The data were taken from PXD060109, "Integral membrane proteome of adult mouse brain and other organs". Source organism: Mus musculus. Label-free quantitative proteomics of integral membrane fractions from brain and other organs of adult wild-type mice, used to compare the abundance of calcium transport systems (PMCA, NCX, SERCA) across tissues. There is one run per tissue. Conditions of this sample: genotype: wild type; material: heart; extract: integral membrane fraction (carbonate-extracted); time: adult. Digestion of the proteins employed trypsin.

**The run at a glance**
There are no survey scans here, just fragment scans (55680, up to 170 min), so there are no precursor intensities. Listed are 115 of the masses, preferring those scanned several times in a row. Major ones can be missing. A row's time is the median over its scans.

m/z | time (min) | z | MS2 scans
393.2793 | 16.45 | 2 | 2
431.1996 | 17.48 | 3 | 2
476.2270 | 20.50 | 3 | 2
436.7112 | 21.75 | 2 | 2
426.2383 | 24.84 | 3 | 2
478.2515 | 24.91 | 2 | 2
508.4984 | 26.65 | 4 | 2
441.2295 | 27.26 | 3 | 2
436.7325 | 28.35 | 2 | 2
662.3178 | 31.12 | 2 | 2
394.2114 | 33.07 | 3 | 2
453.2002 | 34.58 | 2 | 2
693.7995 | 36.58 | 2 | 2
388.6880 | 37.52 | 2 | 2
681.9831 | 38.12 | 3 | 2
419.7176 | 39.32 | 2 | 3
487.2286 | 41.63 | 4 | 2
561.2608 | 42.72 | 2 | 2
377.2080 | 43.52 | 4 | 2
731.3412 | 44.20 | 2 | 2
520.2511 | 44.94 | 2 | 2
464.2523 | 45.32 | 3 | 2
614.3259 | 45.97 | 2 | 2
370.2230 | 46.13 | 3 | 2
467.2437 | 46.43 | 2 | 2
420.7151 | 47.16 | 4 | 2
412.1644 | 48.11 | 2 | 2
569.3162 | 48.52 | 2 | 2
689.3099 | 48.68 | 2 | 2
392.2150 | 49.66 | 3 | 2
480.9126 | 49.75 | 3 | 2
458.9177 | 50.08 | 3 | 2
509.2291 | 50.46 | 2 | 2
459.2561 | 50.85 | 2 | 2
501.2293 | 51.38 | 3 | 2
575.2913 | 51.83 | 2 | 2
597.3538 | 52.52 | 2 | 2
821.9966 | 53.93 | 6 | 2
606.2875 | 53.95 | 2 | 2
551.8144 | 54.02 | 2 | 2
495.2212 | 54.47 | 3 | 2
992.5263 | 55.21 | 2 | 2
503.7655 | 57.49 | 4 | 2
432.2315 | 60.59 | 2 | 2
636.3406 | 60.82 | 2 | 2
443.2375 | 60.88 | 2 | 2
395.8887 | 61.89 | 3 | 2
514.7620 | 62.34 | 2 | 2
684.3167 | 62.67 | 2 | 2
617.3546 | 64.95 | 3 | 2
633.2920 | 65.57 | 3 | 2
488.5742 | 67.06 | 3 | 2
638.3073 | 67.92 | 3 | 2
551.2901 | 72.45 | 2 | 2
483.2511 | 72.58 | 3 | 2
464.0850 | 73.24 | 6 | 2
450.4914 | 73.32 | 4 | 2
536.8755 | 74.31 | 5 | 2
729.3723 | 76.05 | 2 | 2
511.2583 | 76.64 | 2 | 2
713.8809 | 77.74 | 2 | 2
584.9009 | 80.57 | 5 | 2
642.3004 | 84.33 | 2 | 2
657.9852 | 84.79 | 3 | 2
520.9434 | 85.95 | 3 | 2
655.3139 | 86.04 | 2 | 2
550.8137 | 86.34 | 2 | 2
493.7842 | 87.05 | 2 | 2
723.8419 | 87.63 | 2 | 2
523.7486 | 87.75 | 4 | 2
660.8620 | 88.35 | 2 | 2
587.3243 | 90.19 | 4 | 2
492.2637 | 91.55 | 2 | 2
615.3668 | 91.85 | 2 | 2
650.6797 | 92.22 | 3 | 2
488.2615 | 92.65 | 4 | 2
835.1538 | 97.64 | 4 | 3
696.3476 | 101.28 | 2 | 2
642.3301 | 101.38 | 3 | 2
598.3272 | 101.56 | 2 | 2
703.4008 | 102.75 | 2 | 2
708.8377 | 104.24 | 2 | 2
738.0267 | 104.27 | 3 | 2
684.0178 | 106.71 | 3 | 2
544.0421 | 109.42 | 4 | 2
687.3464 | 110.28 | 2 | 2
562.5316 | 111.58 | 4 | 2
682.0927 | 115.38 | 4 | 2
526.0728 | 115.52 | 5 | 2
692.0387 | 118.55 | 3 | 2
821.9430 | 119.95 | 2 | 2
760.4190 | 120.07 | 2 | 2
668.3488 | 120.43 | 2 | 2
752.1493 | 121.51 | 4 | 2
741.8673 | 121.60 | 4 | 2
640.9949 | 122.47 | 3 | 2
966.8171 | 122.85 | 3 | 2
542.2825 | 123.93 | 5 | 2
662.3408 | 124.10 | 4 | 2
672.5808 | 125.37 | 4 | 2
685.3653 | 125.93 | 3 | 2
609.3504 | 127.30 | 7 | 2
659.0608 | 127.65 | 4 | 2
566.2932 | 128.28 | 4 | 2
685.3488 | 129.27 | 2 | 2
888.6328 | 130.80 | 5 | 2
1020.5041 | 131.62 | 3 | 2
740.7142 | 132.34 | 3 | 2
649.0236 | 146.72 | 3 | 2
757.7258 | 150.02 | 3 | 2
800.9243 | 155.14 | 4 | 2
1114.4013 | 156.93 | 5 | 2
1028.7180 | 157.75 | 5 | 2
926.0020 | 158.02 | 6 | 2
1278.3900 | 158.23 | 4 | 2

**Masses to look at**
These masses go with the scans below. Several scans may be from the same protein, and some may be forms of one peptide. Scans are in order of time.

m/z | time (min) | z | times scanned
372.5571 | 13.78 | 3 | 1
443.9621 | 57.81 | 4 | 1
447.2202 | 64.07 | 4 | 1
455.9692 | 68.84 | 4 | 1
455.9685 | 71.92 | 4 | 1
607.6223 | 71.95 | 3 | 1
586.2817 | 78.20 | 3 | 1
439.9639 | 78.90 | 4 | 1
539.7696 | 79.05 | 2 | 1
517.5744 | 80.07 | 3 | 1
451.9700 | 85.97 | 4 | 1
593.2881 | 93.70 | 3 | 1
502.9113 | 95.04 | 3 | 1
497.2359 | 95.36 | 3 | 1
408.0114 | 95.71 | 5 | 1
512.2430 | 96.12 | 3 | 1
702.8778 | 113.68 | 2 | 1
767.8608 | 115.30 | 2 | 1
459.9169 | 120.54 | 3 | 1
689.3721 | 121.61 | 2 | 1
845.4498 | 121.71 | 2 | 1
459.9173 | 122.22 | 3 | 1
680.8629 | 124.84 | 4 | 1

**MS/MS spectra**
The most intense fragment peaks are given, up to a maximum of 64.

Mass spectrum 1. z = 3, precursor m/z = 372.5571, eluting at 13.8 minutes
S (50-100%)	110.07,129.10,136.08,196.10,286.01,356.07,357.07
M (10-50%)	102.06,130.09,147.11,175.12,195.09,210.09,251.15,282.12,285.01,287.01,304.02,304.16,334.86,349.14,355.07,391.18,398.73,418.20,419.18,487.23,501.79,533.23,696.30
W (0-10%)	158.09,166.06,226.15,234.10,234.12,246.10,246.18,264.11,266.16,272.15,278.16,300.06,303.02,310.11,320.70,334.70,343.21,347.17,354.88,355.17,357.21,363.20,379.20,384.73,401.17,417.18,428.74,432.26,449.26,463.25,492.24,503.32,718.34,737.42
Labelled peaks: 147.11 = y1, 246.18 = y2, 503.32 = y4, 737.42 = y6, 501.79 = y8(2+), 334.86 = y8(3+), 251.15 = b2, 129.10 = y1-H2O, 130.09 = y1-NH3, 357.21 = y3-H2O, 363.20 = int KAY, 492.24 = int AYKE, 102.06 = immonium E, 110.07 = immonium H, 136.08 = immonium Y
Top hit: LHKAYKEVK, 99%
From: ATP synthase peripheral stalk subunit b, mitochondrial (Atp5pb, Q9CQQ7)

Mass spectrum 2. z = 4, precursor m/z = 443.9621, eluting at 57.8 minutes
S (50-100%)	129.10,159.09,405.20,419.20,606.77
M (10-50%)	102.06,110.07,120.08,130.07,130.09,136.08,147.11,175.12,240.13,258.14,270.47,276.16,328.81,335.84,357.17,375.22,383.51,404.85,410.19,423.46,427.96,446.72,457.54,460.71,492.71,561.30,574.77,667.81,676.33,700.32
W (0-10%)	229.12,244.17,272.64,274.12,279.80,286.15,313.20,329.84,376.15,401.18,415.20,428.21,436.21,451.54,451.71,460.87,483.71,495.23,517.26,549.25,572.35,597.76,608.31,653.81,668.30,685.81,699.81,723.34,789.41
Labelled peaks: 147.11 = y1, 276.16 = y2, 375.22 = y3, 561.30 = y4, 676.33 = y5, 789.41 = y6, 313.20 = b2, 700.32 = b5, 419.20 = b6(2+), 279.80 = b6(3+), 492.71 = b7(2+), 328.81 = b7(3+), 549.25 = b8(2+), 606.77 = b9(2+), 404.85 = b9(3+), 699.81 = b10(2+), 129.10 = y1-H2O, 130.09 = y1-NH3, 258.14 = y2-H2O, 272.64 = y4-NH3(2+), 410.19 = b6-H2O(2+), 483.71 = b7-H2O(2+), 597.76 = b9-H2O(2+), 427.96 = prec-CH4SO(4+), 229.12 = int ID, 286.15 = int WV, 376.15 = int M[Oxidation]ID, 401.18 = int DWV, 415.20 = int IDW, 102.06 = immonium E, 110.07 = immonium H, 159.09 = immonium W, 428.21 = prec-CH4SO(4+) 13C
Top hit: [Formyl]-RKEEEHM[Oxidation]IDWVEK, 50% / RK[Formyl]EEEHM[Oxidation]IDWVEK, 25% / something unlisted, 25%
From: ATP synthase peripheral stalk subunit b, mitochondrial (Atp5pb, Q9CQQ7), if the peptide is right

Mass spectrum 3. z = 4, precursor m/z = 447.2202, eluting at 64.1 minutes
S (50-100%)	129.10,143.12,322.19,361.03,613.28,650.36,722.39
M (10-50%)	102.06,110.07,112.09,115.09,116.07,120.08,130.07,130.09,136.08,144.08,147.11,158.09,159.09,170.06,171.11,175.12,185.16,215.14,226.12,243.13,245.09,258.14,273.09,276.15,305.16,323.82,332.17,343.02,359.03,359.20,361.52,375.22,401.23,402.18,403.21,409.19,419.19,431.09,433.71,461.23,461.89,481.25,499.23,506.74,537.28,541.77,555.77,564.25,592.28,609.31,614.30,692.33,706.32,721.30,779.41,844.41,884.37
Labelled peaks: 147.11 = y1, 276.15 = y2, 375.22 = y3, 433.71 = b6(2+), 499.23 = b7(2+), 555.77 = b8(2+), 613.28 = b9(2+), 409.19 = b9(3+), 706.32 = b10(2+), 129.10 = y1-H2O, 130.09 = y1-NH3, 258.14 = y2-H2O, 102.06 = immonium E, 110.07 = immonium H, 112.09 = immonium R-NH3, 159.09 = immonium W
Top hit: RK[Carbamidomethyl]EEEHMIDWVEK, 40% / RKEEEH[Carbamidomethyl]MIDWVEK, 25% / something unlisted, 35%
From: ATP synthase peripheral stalk subunit b, mitochondrial (Atp5pb, Q9CQQ7), if the peptide is right

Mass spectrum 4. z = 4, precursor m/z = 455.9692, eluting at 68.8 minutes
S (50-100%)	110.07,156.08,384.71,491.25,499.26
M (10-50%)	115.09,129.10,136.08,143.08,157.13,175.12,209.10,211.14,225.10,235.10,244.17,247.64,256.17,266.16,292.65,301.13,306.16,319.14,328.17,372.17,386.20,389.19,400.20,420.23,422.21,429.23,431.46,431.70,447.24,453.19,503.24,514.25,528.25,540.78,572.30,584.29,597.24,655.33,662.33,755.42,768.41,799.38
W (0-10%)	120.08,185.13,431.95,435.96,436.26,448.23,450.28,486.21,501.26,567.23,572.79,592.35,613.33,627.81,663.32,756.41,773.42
Labelled peaks: 175.12 = y1, 306.16 = y2, 453.19 = y3, 567.23 = y4, 499.26 = b4, 662.33 = b5, 799.38 = b6, 400.20 = b6(2+), 514.25 = b8(2+), 627.81 = b10(2+), 389.19 = y3-CH4SO, 503.24 = y4-CH4SO, 110.07 = immonium H, 136.08 = immonium Y
Top hit: NRLDYHIS[Formyl]VQNM[Oxidation]MR, 75% / NRLDYHIS[Formyl]VQNMM[Oxidation]R, 10% / something unlisted, 15%
From: ATP synthase peripheral stalk subunit b, mitochondrial (Atp5pb, Q9CQQ7)

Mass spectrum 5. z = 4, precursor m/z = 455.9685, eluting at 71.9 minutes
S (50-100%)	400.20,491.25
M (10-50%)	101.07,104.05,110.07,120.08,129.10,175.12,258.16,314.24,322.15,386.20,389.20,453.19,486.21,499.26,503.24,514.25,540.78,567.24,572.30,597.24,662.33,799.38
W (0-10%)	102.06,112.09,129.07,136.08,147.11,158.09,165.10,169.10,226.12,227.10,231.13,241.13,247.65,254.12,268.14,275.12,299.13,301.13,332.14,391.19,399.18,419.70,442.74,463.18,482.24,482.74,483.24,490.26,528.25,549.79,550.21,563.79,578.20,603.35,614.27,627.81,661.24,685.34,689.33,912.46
Labelled peaks: 175.12 = y1, 322.15 = y2, 453.19 = y3, 227.10 = y3(2+), 567.24 = y4, 499.26 = b4, 662.33 = b5, 799.38 = b6, 400.20 = b6(2+), 912.46 = b7, 514.25 = b8(2+), 563.79 = b9(2+), 627.81 = b10(2+), 158.09 = y1-NH3, 258.16 = y2-CH4SO, 389.20 = y3-CH4SO, 503.24 = y4-CH4SO, 550.21 = y4-NH3, 254.12 = b2-NH3, 482.24 = b4-NH3, 241.13 = b4-H2O(2+), 391.19 = b6-H2O(2+), 301.13 = int YH, 101.07 = immonium Q, 104.05 = immonium M, 110.07 = immonium H, 112.09 = immonium R-NH3, 136.08 = immonium Y
Top hit: NRLDYHIS[Formyl]VQNMM[Oxidation]R, 80% / NRLDYHIS[Formyl]VQNM[Oxidation]MR, 10%
From: ATP synthase peripheral stalk subunit b, mitochondrial (Atp5pb, Q9CQQ7)

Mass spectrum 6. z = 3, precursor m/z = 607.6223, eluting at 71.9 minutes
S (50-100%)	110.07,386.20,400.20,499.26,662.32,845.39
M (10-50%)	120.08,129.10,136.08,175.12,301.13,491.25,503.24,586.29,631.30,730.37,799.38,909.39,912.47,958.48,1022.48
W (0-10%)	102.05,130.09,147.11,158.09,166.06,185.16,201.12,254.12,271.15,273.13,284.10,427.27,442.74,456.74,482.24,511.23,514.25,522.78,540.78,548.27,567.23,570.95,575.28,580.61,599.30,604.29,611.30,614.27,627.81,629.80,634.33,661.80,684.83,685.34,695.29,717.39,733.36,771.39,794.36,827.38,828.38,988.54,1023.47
Labelled peaks: 175.12 = y1, 567.23 = y4, 695.29 = y5, 794.36 = y6, 909.39 = y7, 1022.48 = y8, 661.80 = y10(2+), 271.15 = b2, 499.26 = b4, 662.32 = b5, 799.38 = b6, 400.20 = b6(2+), 912.47 = b7, 456.74 = b7(2+), 514.25 = b8(2+), 627.81 = b10(2+), 684.83 = b11(2+), 158.09 = y1-NH3, 503.24 = y4-CH4SO, 631.30 = y5-CH4SO, 730.37 = y6-CH4SO, 958.48 = y8-CH4SO, 629.80 = y10-CH4SO(2+), 845.39 = y13-NH3(2+), 254.12 = b2-NH3, 482.24 = b4-NH3, 634.33 = a5, 771.39 = a6, 586.29 = prec-CH4SO(3+), 273.13 = int YH-CO, 301.13 = int YH, 110.07 = immonium H, 136.08 = immonium Y
Top hit: NRLDYHIS[Formyl]VQNM[Oxidation]MR, 50% / NRLDYHIS[Formyl]VQNMM[Oxidation]R, 40%
From: ATP synthase peripheral stalk subunit b, mitochondrial (Atp5pb, Q9CQQ7)

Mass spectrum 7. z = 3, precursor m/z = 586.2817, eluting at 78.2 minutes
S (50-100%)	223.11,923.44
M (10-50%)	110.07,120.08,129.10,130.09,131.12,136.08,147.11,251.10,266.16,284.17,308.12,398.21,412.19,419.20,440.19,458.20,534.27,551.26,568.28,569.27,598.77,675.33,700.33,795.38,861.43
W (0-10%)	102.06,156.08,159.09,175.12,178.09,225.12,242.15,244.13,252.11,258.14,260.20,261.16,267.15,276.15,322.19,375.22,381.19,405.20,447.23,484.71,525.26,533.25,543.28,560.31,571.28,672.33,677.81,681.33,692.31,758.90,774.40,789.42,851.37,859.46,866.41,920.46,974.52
Labelled peaks: 147.11 = y1, 276.15 = y2, 375.22 = y3, 789.42 = y6, 920.46 = y7, 571.28 = b4, 700.33 = b5, 419.20 = b6(2+), 484.71 = b7(2+), 598.77 = b9(2+), 129.10 = y1-H2O, 130.09 = y1-NH3, 258.14 = y2-H2O, 672.33 = a5, 102.06 = immonium E, 110.07 = immonium H, 159.09 = immonium W
Top hit: [Formyl]-RKEEEHMIDWVEK, 55% / RK[Formyl]EEEHMIDWVEK, 20% / something unlisted, 25%
From: ATP synthase peripheral stalk subunit b, mitochondrial (Atp5pb, Q9CQQ7), if the peptide is right

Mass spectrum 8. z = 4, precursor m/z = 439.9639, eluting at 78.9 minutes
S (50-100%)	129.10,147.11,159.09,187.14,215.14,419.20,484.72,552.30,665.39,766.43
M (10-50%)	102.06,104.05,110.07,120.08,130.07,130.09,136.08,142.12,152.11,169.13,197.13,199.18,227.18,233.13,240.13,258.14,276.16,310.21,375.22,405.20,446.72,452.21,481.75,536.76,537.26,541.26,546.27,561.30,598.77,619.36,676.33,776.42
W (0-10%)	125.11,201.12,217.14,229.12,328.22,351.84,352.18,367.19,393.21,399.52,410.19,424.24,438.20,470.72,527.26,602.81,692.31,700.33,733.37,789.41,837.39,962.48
Labelled peaks: 147.11 = y1, 276.16 = y2, 375.22 = y3, 561.30 = y4, 676.33 = y5, 789.41 = y6, 700.33 = b5, 837.39 = b6, 419.20 = b6(2+), 484.72 = b7(2+), 541.26 = b8(2+), 598.77 = b9(2+), 399.52 = b9(3+), 129.10 = y1-H2O, 130.09 = y1-NH3, 258.14 = y2-H2O, 452.21 = y7-NH3(2+), 410.19 = b6-H2O(2+), 201.12 = int ID-CO, 229.12 = int ID, 102.06 = immonium E, 104.05 = immonium M, 110.07 = immonium H, 159.09 = immonium W
Top hit: [Formyl]-RKEEEHMIDWVEK, 55% / RK[Formyl]EEEHMIDWVEK, 10% / something unlisted, 35%
From: ATP synthase peripheral stalk subunit b, mitochondrial (Atp5pb, Q9CQQ7), if the peptide is right

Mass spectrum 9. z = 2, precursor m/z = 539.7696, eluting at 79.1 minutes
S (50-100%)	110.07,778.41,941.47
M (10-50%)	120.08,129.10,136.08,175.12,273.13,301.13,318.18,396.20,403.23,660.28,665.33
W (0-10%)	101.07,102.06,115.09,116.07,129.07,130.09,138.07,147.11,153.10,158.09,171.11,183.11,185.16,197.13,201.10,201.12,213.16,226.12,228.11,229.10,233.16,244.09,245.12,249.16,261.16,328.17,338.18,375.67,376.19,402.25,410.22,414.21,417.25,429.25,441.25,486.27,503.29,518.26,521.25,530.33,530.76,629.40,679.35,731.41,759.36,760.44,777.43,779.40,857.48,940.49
Labelled peaks: 175.12 = y1, 403.23 = y3, 518.26 = y4, 665.33 = y5, 778.41 = y6, 941.47 = y7, 301.13 = b2, 414.21 = b3, 158.09 = y1-NH3, 396.20 = b3-H2O, 273.13 = a2, 530.76 = prec-H2O(2+), 376.19 = int LFD, 110.07 = immonium H, 120.08 = immonium F, 136.08 = immonium Y
Top hit: HYLFDVQ[Deamidated]R, 98%
From: ATP synthase peripheral stalk subunit b, mitochondrial (Atp5pb, Q9CQQ7)

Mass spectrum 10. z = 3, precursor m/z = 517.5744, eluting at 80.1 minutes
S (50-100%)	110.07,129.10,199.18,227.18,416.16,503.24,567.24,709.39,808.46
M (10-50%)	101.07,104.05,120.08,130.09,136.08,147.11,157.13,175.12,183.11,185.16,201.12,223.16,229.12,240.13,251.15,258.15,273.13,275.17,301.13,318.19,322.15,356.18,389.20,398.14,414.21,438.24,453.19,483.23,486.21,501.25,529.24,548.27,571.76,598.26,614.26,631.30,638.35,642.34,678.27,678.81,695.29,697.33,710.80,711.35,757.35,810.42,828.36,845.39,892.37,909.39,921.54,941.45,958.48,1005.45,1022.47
Labelled peaks: 175.12 = y1, 322.15 = y2, 453.19 = y3, 567.24 = y4, 695.29 = y5, 909.39 = y7, 1022.47 = y8, 229.12 = b2, 529.24 = b4, 757.35 = b6, 389.20 = y3-CH4SO, 503.24 = y4-CH4SO, 631.30 = y5-CH4SO, 678.27 = y5-NH3, 845.39 = y7-CH4SO, 892.37 = y7-NH3, 1005.45 = y8-NH3, 571.76 = y9-NH3(2+), 710.80 = y11-NH3(2+), 201.12 = a2, 501.25 = a4, 414.21 = int YHI, 416.16 = int DYH, 101.07 = immonium Q, 104.05 = immonium M, 110.07 = immonium H, 136.08 = immonium Y
Top hit: LDYHIS[Formyl]VQNMM[Oxidation]R, 80% / LDYHIS[Formyl]VQNM[Oxidation]MR, 10%
From: ATP synthase peripheral stalk subunit b, mitochondrial (Atp5pb, Q9CQQ7)

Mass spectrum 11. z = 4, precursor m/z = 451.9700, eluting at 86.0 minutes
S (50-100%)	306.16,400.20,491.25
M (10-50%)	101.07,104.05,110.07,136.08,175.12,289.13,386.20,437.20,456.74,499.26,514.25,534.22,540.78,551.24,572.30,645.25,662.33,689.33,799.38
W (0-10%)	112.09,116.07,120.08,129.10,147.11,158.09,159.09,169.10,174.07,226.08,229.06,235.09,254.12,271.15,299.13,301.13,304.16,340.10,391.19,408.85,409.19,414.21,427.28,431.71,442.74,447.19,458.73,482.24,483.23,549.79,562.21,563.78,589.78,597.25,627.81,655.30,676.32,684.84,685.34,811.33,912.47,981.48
Labelled peaks: 175.12 = y1, 306.16 = y2, 437.20 = y3, 551.24 = y4, 271.15 = b2, 499.26 = b4, 662.33 = b5, 799.38 = b6, 400.20 = b6(2+), 912.47 = b7, 456.74 = b7(2+), 514.25 = b8(2+), 563.78 = b9(2+), 627.81 = b10(2+), 684.84 = b11(2+), 158.09 = y1-NH3, 289.13 = y2-NH3, 534.22 = y4-NH3, 254.12 = b2-NH3, 482.24 = b4-NH3, 391.19 = b6-H2O(2+), 676.32 = b11-NH3(2+), 301.13 = int YH, 414.21 = int YHI, 101.07 = immonium Q, 104.05 = immonium M, 110.07 = immonium H, 112.09 = immonium R-NH3, 136.08 = immonium Y, 685.34 = b11(2+) 13C
Top hit: NRLDYHIS[Formyl]VQNMMR, 90%
From: ATP synthase peripheral stalk subunit b, mitochondrial (Atp5pb, Q9CQQ7)

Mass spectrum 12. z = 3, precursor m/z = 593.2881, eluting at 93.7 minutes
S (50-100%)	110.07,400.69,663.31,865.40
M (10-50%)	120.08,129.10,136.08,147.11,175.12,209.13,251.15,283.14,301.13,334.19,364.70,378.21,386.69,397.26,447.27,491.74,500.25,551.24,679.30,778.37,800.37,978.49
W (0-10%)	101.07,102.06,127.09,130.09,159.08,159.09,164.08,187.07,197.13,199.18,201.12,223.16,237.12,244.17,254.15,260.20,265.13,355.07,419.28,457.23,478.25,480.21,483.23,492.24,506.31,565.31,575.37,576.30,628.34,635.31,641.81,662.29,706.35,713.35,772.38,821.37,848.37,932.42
Labelled peaks: 175.12 = y1, 551.24 = y4, 679.30 = y5, 778.37 = y6, 865.40 = y7, 978.49 = y8, 500.25 = b4, 663.31 = b5, 800.37 = b6, 400.69 = b6(2+), 457.23 = b7(2+), 848.37 = y7-NH3, 491.74 = b8-H2O(2+), 492.24 = b8-NH3(2+), 201.12 = int IS, 223.16 = int HI-CO, 251.15 = int HI, 301.13 = int YH, 101.07 = immonium Q, 110.07 = immonium H, 136.08 = immonium Y
Top hit: N[Deamidated]RLDYHISVQNMMR, 95%
From: ATP synthase peripheral stalk subunit b, mitochondrial (Atp5pb, Q9CQQ7)

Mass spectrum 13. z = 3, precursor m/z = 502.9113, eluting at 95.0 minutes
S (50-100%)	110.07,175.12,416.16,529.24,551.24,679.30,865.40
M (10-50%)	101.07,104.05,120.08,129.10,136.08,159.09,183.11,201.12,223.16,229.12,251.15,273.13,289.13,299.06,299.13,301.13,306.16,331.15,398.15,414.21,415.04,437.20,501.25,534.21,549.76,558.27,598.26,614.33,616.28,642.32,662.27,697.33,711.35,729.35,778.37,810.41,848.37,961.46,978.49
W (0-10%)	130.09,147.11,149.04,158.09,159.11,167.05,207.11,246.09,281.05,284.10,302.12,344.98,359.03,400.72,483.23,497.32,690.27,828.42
Against scan 12, this peptide measures about 271.13 Da lighter. The peaks in common include scan 12's y1, y4, y5, y6, y7 and y8. Shifted by that mass: scan 12's b4 to 229.12 (b2 here), b6 to 529.24 (b4 here).
Labelled peaks: 175.12 = y1, 306.16 = y2, 437.20 = y3, 551.24 = y4, 679.30 = y5, 778.37 = y6, 865.40 = y7, 978.49 = y8, 558.27 = y9(2+), 229.12 = b2, 529.24 = b4, 642.32 = b5, 729.35 = b6, 828.42 = b7, 158.09 = y1-NH3, 289.13 = y2-NH3, 534.21 = y4-NH3, 662.27 = y5-NH3, 848.37 = y7-NH3, 961.46 = y8-NH3, 549.76 = y9-NH3(2+), 711.35 = b6-H2O, 810.41 = b7-H2O, 201.12 = a2, 501.25 = a4, 614.33 = a5, 223.16 = int HI-CO, 246.09 = int NM, 251.15 = int HI, 273.13 = int YH-CO, 301.13 = int YH, 414.21 = int YHI, 416.16 = int DYH, 101.07 = immonium Q, 104.05 = immonium M, 110.07 = immonium H, 136.08 = immonium Y
Top hit: LDYHISVQNMMR, 99%
From: ATP synthase peripheral stalk subunit b, mitochondrial (Atp5pb, Q9CQQ7)

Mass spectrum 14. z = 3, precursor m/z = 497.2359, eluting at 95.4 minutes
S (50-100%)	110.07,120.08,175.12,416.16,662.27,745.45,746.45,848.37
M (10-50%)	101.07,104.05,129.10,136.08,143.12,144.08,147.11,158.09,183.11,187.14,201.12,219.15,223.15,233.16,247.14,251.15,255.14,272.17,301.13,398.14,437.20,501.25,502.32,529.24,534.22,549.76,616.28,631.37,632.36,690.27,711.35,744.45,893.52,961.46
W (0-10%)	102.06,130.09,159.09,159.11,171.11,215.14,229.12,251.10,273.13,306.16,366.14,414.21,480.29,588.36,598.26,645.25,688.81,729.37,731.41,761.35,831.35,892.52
Compared with scan 13, the neutral mass is about 17.03 Da lighter. Shared peaks include scan 13's b2, b4, b6, y1, y2 and y3. Moved by the same mass: that scan's y4 to 534.22, y5 to 662.27, y6 to 761.35, y7 to 848.37, y8 to 961.46.
Labelled peaks: 175.12 = y1, 306.16 = y2, 437.20 = y3, 534.22 = y4, 662.27 = y5, 761.35 = y6, 848.37 = y7, 961.46 = y8, 549.76 = y9(2+), 688.81 = y11(2+), 229.12 = b2, 529.24 = b4, 729.37 = b6, 158.09 = y1-NH3, 645.25 = y5-NH3, 831.35 = y7-NH3, 711.35 = b6-H2O, 201.12 = a2, 501.25 = a4, 414.21 = int YHI, 416.16 = int DYH, 101.07 = immonium Q, 104.05 = immonium M, 110.07 = immonium H, 136.08 = immonium Y
Top hit: LDYHISVQN[Ammonia-loss]MMR, 60% / LDYHISVQ[Ammonia-loss]NMMR, 10% / something unlisted, 30%
From: ATP synthase peripheral stalk subunit b, mitochondrial (Atp5pb, Q9CQQ7), if the peptide is right

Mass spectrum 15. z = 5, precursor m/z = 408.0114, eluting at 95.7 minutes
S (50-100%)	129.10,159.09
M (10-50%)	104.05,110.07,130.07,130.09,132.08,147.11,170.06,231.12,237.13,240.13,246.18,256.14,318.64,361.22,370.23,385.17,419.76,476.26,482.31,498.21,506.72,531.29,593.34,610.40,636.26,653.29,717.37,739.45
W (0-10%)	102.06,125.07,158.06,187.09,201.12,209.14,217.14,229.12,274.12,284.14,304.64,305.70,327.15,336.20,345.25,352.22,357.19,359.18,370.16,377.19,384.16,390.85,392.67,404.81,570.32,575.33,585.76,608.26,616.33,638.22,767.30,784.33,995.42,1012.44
Labelled peaks: 147.11 = y1, 246.18 = y2, 345.25 = y3, 482.31 = y4, 610.40 = y5, 305.70 = y5(2+), 739.45 = y6, 370.23 = y6(2+), 419.76 = y7(2+), 570.32 = y9(2+), 653.29 = b5, 327.15 = b5(2+), 784.33 = b6, 392.67 = b6(2+), 1012.44 = b8, 506.72 = b8(2+), 129.10 = y1-H2O, 130.09 = y1-NH3, 361.22 = y6-H2O(2+), 240.13 = b2-H2O, 370.16 = b3-NH3, 636.26 = b5-NH3, 318.64 = b5-NH3(2+), 767.30 = b6-NH3, 384.16 = b6-NH3(2+), 995.42 = b8-NH3, 201.12 = int ID-CO, 209.14 = int HV-CO, 229.12 = int ID, 237.13 = int HV, 336.20 = int HVV, 102.06 = immonium E, 104.05 = immonium M, 110.07 = immonium H, 159.09 = immonium W
Top hit: KEEEHMIDWVEKHVVK, 99%
From: ATP synthase peripheral stalk subunit b, mitochondrial (Atp5pb, Q9CQQ7)

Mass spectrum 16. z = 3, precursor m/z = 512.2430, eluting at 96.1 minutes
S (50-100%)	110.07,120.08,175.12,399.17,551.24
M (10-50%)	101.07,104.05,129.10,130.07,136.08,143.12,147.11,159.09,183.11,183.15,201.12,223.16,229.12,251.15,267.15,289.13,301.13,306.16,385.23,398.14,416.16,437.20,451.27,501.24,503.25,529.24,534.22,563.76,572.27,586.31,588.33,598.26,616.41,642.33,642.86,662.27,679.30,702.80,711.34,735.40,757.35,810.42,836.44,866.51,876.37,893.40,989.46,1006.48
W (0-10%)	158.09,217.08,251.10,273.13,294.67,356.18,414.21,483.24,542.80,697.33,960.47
Against scan 13, this peptide measures about 28.00 Da heavier. Recurring here: that scan's b2, b4, b5, y1, y2, y3, y4 and y5. Shifted by that mass, divided by the ion's charge: scan 13's b6 to 757.35, y7 to 893.40, y8 to 1006.48, y9(2+) to 572.27.
Labelled peaks: 175.12 = y1, 306.16 = y2, 437.20 = y3, 551.24 = y4, 679.30 = y5, 893.40 = y7, 1006.48 = y8, 572.27 = y9(2+), 229.12 = b2, 529.24 = b4, 642.33 = b5, 757.35 = b6, 158.09 = y1-NH3, 289.13 = y2-NH3, 534.22 = y4-NH3, 662.27 = y5-NH3, 876.37 = y7-NH3, 989.46 = y8-NH3, 563.76 = y9-NH3(2+), 702.80 = y11-NH3(2+), 201.12 = a2, 501.24 = a4, 223.16 = int HI-CO, 251.15 = int HI, 273.13 = int YH-CO, 301.13 = int YH, 414.21 = int YHI, 416.16 = int DYH, 101.07 = immonium Q, 104.05 = immonium M, 110.07 = immonium H, 136.08 = immonium Y
Top hit: LDYHIS[Formyl]VQNMMR, 90%
From: ATP synthase peripheral stalk subunit b, mitochondrial (Atp5pb, Q9CQQ7)

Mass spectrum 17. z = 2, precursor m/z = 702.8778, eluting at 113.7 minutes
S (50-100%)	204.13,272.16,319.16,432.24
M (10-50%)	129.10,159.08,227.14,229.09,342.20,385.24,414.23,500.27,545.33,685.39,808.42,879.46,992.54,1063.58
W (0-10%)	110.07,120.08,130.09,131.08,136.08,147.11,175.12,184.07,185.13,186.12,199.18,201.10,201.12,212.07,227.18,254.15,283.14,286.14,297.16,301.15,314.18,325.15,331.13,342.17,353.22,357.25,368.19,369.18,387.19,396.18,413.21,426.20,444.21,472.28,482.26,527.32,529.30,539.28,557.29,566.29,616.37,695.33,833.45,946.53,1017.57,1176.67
Labelled peaks: 175.12 = y1, 566.29 = y4, 695.33 = y5, 808.42 = y6, 879.46 = y7, 992.54 = y8, 1063.58 = y9, 1176.67 = y10, 229.09 = b2, 342.17 = b3, 413.21 = b4, 212.07 = b2-NH3, 325.15 = b3-NH3, 201.10 = a2, 314.18 = a3, 342.20 = int LEV, 136.08 = immonium Y
Top hit: NNIALALEVT[Formyl]YR, 85% / something unlisted, 15%
From: ATP synthase peripheral stalk subunit b, mitochondrial (Atp5pb, Q9CQQ7)

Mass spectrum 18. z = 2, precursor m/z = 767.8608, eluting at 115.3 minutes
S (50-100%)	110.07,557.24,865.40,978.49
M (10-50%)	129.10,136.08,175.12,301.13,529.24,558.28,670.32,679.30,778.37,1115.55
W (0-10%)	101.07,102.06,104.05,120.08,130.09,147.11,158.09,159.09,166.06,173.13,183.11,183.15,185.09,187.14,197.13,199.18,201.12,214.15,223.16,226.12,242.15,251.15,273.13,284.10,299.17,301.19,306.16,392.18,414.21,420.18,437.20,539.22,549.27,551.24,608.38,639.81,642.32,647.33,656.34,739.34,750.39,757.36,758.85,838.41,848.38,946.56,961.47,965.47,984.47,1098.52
Same neutral mass as scan 16, in a different charge state, but 19 min later. A modification may sit on another residue here, which would move the fragments between the two sites. The peaks in common include scan 16's b6, y1, y2, y3, y4 and y5.
Labelled peaks: 175.12 = y1, 306.16 = y2, 437.20 = y3, 551.24 = y4, 679.30 = y5, 778.37 = y6, 865.40 = y7, 978.49 = y8, 1115.55 = y9, 558.28 = y9(2+), 639.81 = y10(2+), 420.18 = b3, 557.24 = b4, 670.32 = b5, 757.36 = b6, 984.47 = b8, 1098.52 = b9, 158.09 = y1-NH3, 848.38 = y7-NH3, 961.47 = y8-NH3, 549.27 = y9-H2O(2+), 539.22 = b4-H2O, 739.34 = b6-H2O, 838.41 = b7-H2O, 392.18 = a3, 529.24 = a4, 642.32 = a5, 758.85 = prec-H2O(2+), 173.13 = int IS-CO, 183.11 = int IS-H2O, 201.12 = int IS, 223.16 = int HI-CO, 251.15 = int HI, 273.13 = int YH-CO, 301.13 = int YH, 414.21 = int YHI, 101.07 = immonium Q, 104.05 = immonium M, 110.07 = immonium H, 136.08 = immonium Y
Top hit: [Formyl]-LDYHISVQNMMR, 85% / something unlisted, 15%
From: ATP synthase peripheral stalk subunit b, mitochondrial (Atp5pb, Q9CQQ7)

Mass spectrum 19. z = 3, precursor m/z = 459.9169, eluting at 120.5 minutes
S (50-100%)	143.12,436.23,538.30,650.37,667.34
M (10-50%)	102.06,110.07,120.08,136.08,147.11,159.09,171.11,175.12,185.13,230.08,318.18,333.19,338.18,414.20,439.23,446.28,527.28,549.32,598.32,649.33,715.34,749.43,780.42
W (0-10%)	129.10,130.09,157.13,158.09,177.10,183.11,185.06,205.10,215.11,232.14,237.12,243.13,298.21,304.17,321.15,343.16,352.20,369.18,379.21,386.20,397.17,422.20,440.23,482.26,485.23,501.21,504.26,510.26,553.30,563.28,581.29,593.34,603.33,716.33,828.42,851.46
Labelled peaks: 175.12 = y1, 338.18 = y2, 439.23 = y3, 538.30 = y4, 667.34 = y5, 780.42 = y6, 851.46 = y7, 230.08 = b2, 343.16 = b3, 414.20 = b4, 527.28 = b5, 598.32 = b6, 158.09 = y1-NH3, 321.15 = y2-NH3, 422.20 = y3-NH3, 649.33 = y5-H2O, 397.17 = b4-NH3, 510.26 = b5-NH3, 581.29 = b6-NH3, 386.20 = a4, 298.21 = int IAL, 102.06 = immonium E, 136.08 = immonium Y
Top hit: NN[Deamidated]IALALEVTYR, 90% / N[Deamidated]NIALALEVTYR, 10%
From: ATP synthase peripheral stalk subunit b, mitochondrial (Atp5pb, Q9CQQ7)

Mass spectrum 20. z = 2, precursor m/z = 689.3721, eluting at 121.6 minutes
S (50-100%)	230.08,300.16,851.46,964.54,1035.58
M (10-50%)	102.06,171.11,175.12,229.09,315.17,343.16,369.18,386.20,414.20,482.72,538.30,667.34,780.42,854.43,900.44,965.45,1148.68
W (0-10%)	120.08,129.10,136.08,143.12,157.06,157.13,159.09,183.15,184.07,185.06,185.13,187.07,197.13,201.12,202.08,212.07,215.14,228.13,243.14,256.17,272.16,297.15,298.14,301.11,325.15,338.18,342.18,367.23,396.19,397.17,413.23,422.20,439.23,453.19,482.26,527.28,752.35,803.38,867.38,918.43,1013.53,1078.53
Same neutral mass as scan 19, in a different charge state. Shared peaks include that scan's b5, y1, y2, y3, y4, y5, y6 and y7.
Labelled peaks: 175.12 = y1, 338.18 = y2, 439.23 = y3, 538.30 = y4, 667.34 = y5, 780.42 = y6, 851.46 = y7, 1035.58 = y9, 1148.68 = y10, 230.08 = b2, 343.16 = b3, 414.20 = b4, 527.28 = b5, 422.20 = y3-NH3, 212.07 = b2-H2O, 325.15 = b3-H2O, 396.19 = b4-H2O, 397.17 = b4-NH3, 202.08 = a2, 315.17 = a3, 386.20 = a4, 157.13 = int IA-CO, 185.13 = int IA, 201.12 = int VT, 215.14 = int LE-CO, 243.14 = int LE, 256.17 = int ALA, 300.16 = int N[Deamidated]IA, 102.06 = immonium E, 136.08 = immonium Y
Top hit: NN[Deamidated]IALALEVTYR, 80% / N[Deamidated]NIALALEVTYR, 15%
From: ATP synthase peripheral stalk subunit b, mitochondrial (Atp5pb, Q9CQQ7)

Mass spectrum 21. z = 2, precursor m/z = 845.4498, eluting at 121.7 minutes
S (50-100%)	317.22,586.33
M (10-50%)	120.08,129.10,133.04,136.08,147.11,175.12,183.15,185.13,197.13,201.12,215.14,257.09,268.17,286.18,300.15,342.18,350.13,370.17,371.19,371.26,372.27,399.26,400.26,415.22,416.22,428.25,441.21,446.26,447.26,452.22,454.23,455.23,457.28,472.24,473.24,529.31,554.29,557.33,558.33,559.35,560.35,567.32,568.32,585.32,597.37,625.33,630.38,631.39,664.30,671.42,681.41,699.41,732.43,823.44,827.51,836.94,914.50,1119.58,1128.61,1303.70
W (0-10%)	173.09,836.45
Labelled peaks: 175.12 = y1, 823.44 = y6, 257.09 = b2, 370.17 = b3, 441.21 = b4, 554.29 = b5, 625.33 = b6, 1119.58 = y9-NH3, 1303.70 = y11-NH3, 342.18 = a3, 836.45 = prec-H2O(2+), 836.94 = prec-NH3(2+), 136.08 = immonium Y
Top hit: [Formyl]-NNIALALEVTYRER, 90%
From: ATP synthase peripheral stalk subunit b, mitochondrial (Atp5pb, Q9CQQ7)

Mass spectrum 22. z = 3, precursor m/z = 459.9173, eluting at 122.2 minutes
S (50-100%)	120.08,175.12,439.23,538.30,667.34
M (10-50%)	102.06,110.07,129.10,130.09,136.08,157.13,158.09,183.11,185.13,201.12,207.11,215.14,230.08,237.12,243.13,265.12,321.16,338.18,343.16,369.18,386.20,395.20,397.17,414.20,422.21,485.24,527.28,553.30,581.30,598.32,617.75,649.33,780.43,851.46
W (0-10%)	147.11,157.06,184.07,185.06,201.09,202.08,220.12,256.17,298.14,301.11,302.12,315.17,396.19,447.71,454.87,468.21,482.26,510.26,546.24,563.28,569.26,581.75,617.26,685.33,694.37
The same precursor as scan 19, but 2 min later. Shared peaks include that scan's b6, y1, y2, y3, y4, y5, y6 and y7.
Labelled peaks: 175.12 = y1, 338.18 = y2, 439.23 = y3, 220.12 = y3(2+), 538.30 = y4, 667.34 = y5, 780.43 = y6, 851.46 = y7, 230.08 = b2, 343.16 = b3, 414.20 = b4, 527.28 = b5, 598.32 = b6, 158.09 = y1-NH3, 321.16 = y2-NH3, 422.21 = y3-NH3, 649.33 = y5-H2O, 396.19 = b4-H2O, 397.17 = b4-NH3, 510.26 = b5-NH3, 694.37 = b7-NH3, 202.08 = a2, 315.17 = a3, 386.20 = a4, 157.13 = int IA-CO, 183.11 = int VT-H2O, 185.13 = int IA, 201.12 = int VT, 215.14 = int LE-CO, 237.12 = int TY-CO, 243.13 = int LE, 256.17 = int ALA, 265.12 = int TY, 102.06 = immonium E, 136.08 = immonium Y
Top hit: NN[Deamidated]IALALEVTYR, 90% / N[Deamidated]NIALALEVTYR, 10%
From: ATP synthase peripheral stalk subunit b, mitochondrial (Atp5pb, Q9CQQ7)

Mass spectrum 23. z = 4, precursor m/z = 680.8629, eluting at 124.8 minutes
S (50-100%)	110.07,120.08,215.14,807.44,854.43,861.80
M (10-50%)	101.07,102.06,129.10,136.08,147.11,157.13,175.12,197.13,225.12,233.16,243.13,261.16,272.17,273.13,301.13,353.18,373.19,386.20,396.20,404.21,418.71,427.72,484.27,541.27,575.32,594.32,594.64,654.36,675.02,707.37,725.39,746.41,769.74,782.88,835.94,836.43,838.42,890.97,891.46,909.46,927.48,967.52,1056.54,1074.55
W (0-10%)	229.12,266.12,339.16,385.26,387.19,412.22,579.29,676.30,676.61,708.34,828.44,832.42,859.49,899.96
Labelled peaks: 175.12 = y1, 412.22 = y6(2+), 769.74 = y19(3+), 807.44 = y20(3+), 861.80 = y21(3+), 301.13 = b2, 676.30 = b5, 828.44 = b14(2+), 396.20 = b3-H2O, 273.13 = a2, 676.61 = prec-NH3(4+), 101.07 = immonium Q, 102.06 = immonium E, 110.07 = immonium H, 120.08 = immonium F, 136.08 = immonium Y
Top hit: HYLFDVQRNNIALALEVTYRER, 90%
From: ATP synthase peripheral stalk subunit b, mitochondrial (Atp5pb, Q9CQQ7)
Probably co-isolated: EIQEKLDAFIEALHQEK, charge 3, m/z 681.02; its peaks: 147.11 = y1, 243.13 = b2, 404.21 = y3, 541.27 = y4, 654.36 = y5, 725.39 = y6, 854.43 = y7, 927.48 = b8, 967.52 = y8, 1074.55 = b9

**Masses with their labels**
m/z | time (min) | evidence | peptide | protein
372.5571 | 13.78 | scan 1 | LHKAYKEVK | Atp5pb
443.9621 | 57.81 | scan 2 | [Formyl]-RKEEEHM[Oxidation]IDWVEK (only a guess) | Atp5pb, if the peptide is right
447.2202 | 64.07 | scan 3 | RK[Carbamidomethyl]EEEHMIDWVEK (only a guess) | Atp5pb, if the peptide is right
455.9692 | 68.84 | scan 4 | NRLDYHIS[Formyl]VQNM[Oxidation]MR (site uncertain) | Atp5pb
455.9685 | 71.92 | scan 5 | NRLDYHIS[Formyl]VQNMM[Oxidation]R (site uncertain) | Atp5pb
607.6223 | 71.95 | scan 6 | NRLDYHIS[Formyl]VQNM[Oxidation]MR (site uncertain) | Atp5pb
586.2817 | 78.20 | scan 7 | [Formyl]-RKEEEHMIDWVEK (uncertain) | Atp5pb, if the peptide is right
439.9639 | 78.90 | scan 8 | [Formyl]-RKEEEHMIDWVEK (uncertain) | Atp5pb, if the peptide is right
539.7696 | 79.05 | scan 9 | HYLFDVQ[Deamidated]R | Atp5pb
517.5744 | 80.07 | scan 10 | LDYHIS[Formyl]VQNMM[Oxidation]R (site uncertain) | Atp5pb
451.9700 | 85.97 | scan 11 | NRLDYHIS[Formyl]VQNMMR | Atp5pb
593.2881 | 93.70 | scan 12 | N[Deamidated]RLDYHISVQNMMR | Atp5pb
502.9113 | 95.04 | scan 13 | LDYHISVQNMMR | Atp5pb
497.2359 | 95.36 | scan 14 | LDYHISVQN[Ammonia-loss]MMR (uncertain) | Atp5pb, if the peptide is right
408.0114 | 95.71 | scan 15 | KEEEHMIDWVEKHVVK | Atp5pb
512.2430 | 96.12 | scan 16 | LDYHIS[Formyl]VQNMMR | Atp5pb
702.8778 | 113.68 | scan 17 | NNIALALEVT[Formyl]YR | Atp5pb
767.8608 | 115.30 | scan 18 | [Formyl]-LDYHISVQNMMR | Atp5pb
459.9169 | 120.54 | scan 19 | NN[Deamidated]IALALEVTYR (site uncertain) | Atp5pb
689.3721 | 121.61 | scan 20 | NN[Deamidated]IALALEVTYR (site uncertain) | Atp5pb
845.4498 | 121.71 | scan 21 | [Formyl]-NNIALALEVTYRER | Atp5pb
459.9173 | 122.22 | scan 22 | NN[Deamidated]IALALEVTYR (site uncertain) | Atp5pb
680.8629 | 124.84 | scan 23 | HYLFDVQRNNIALALEVTYRER | Atp5pb

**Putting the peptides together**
- Scans 1, 4, 5, 6, 9, 10, 11, 12, 13, 15, 16, 17, 18, 19, 20, 21, 22 and 23: 8 peptides of ATP synthase peripheral stalk subunit b, mitochondrial (Atp5pb, Q9CQQ7). These scans cover residues 164-208 and 210-225 of its 256 residues. Scans 2, 3, 7, 8 and 14 may belong here too.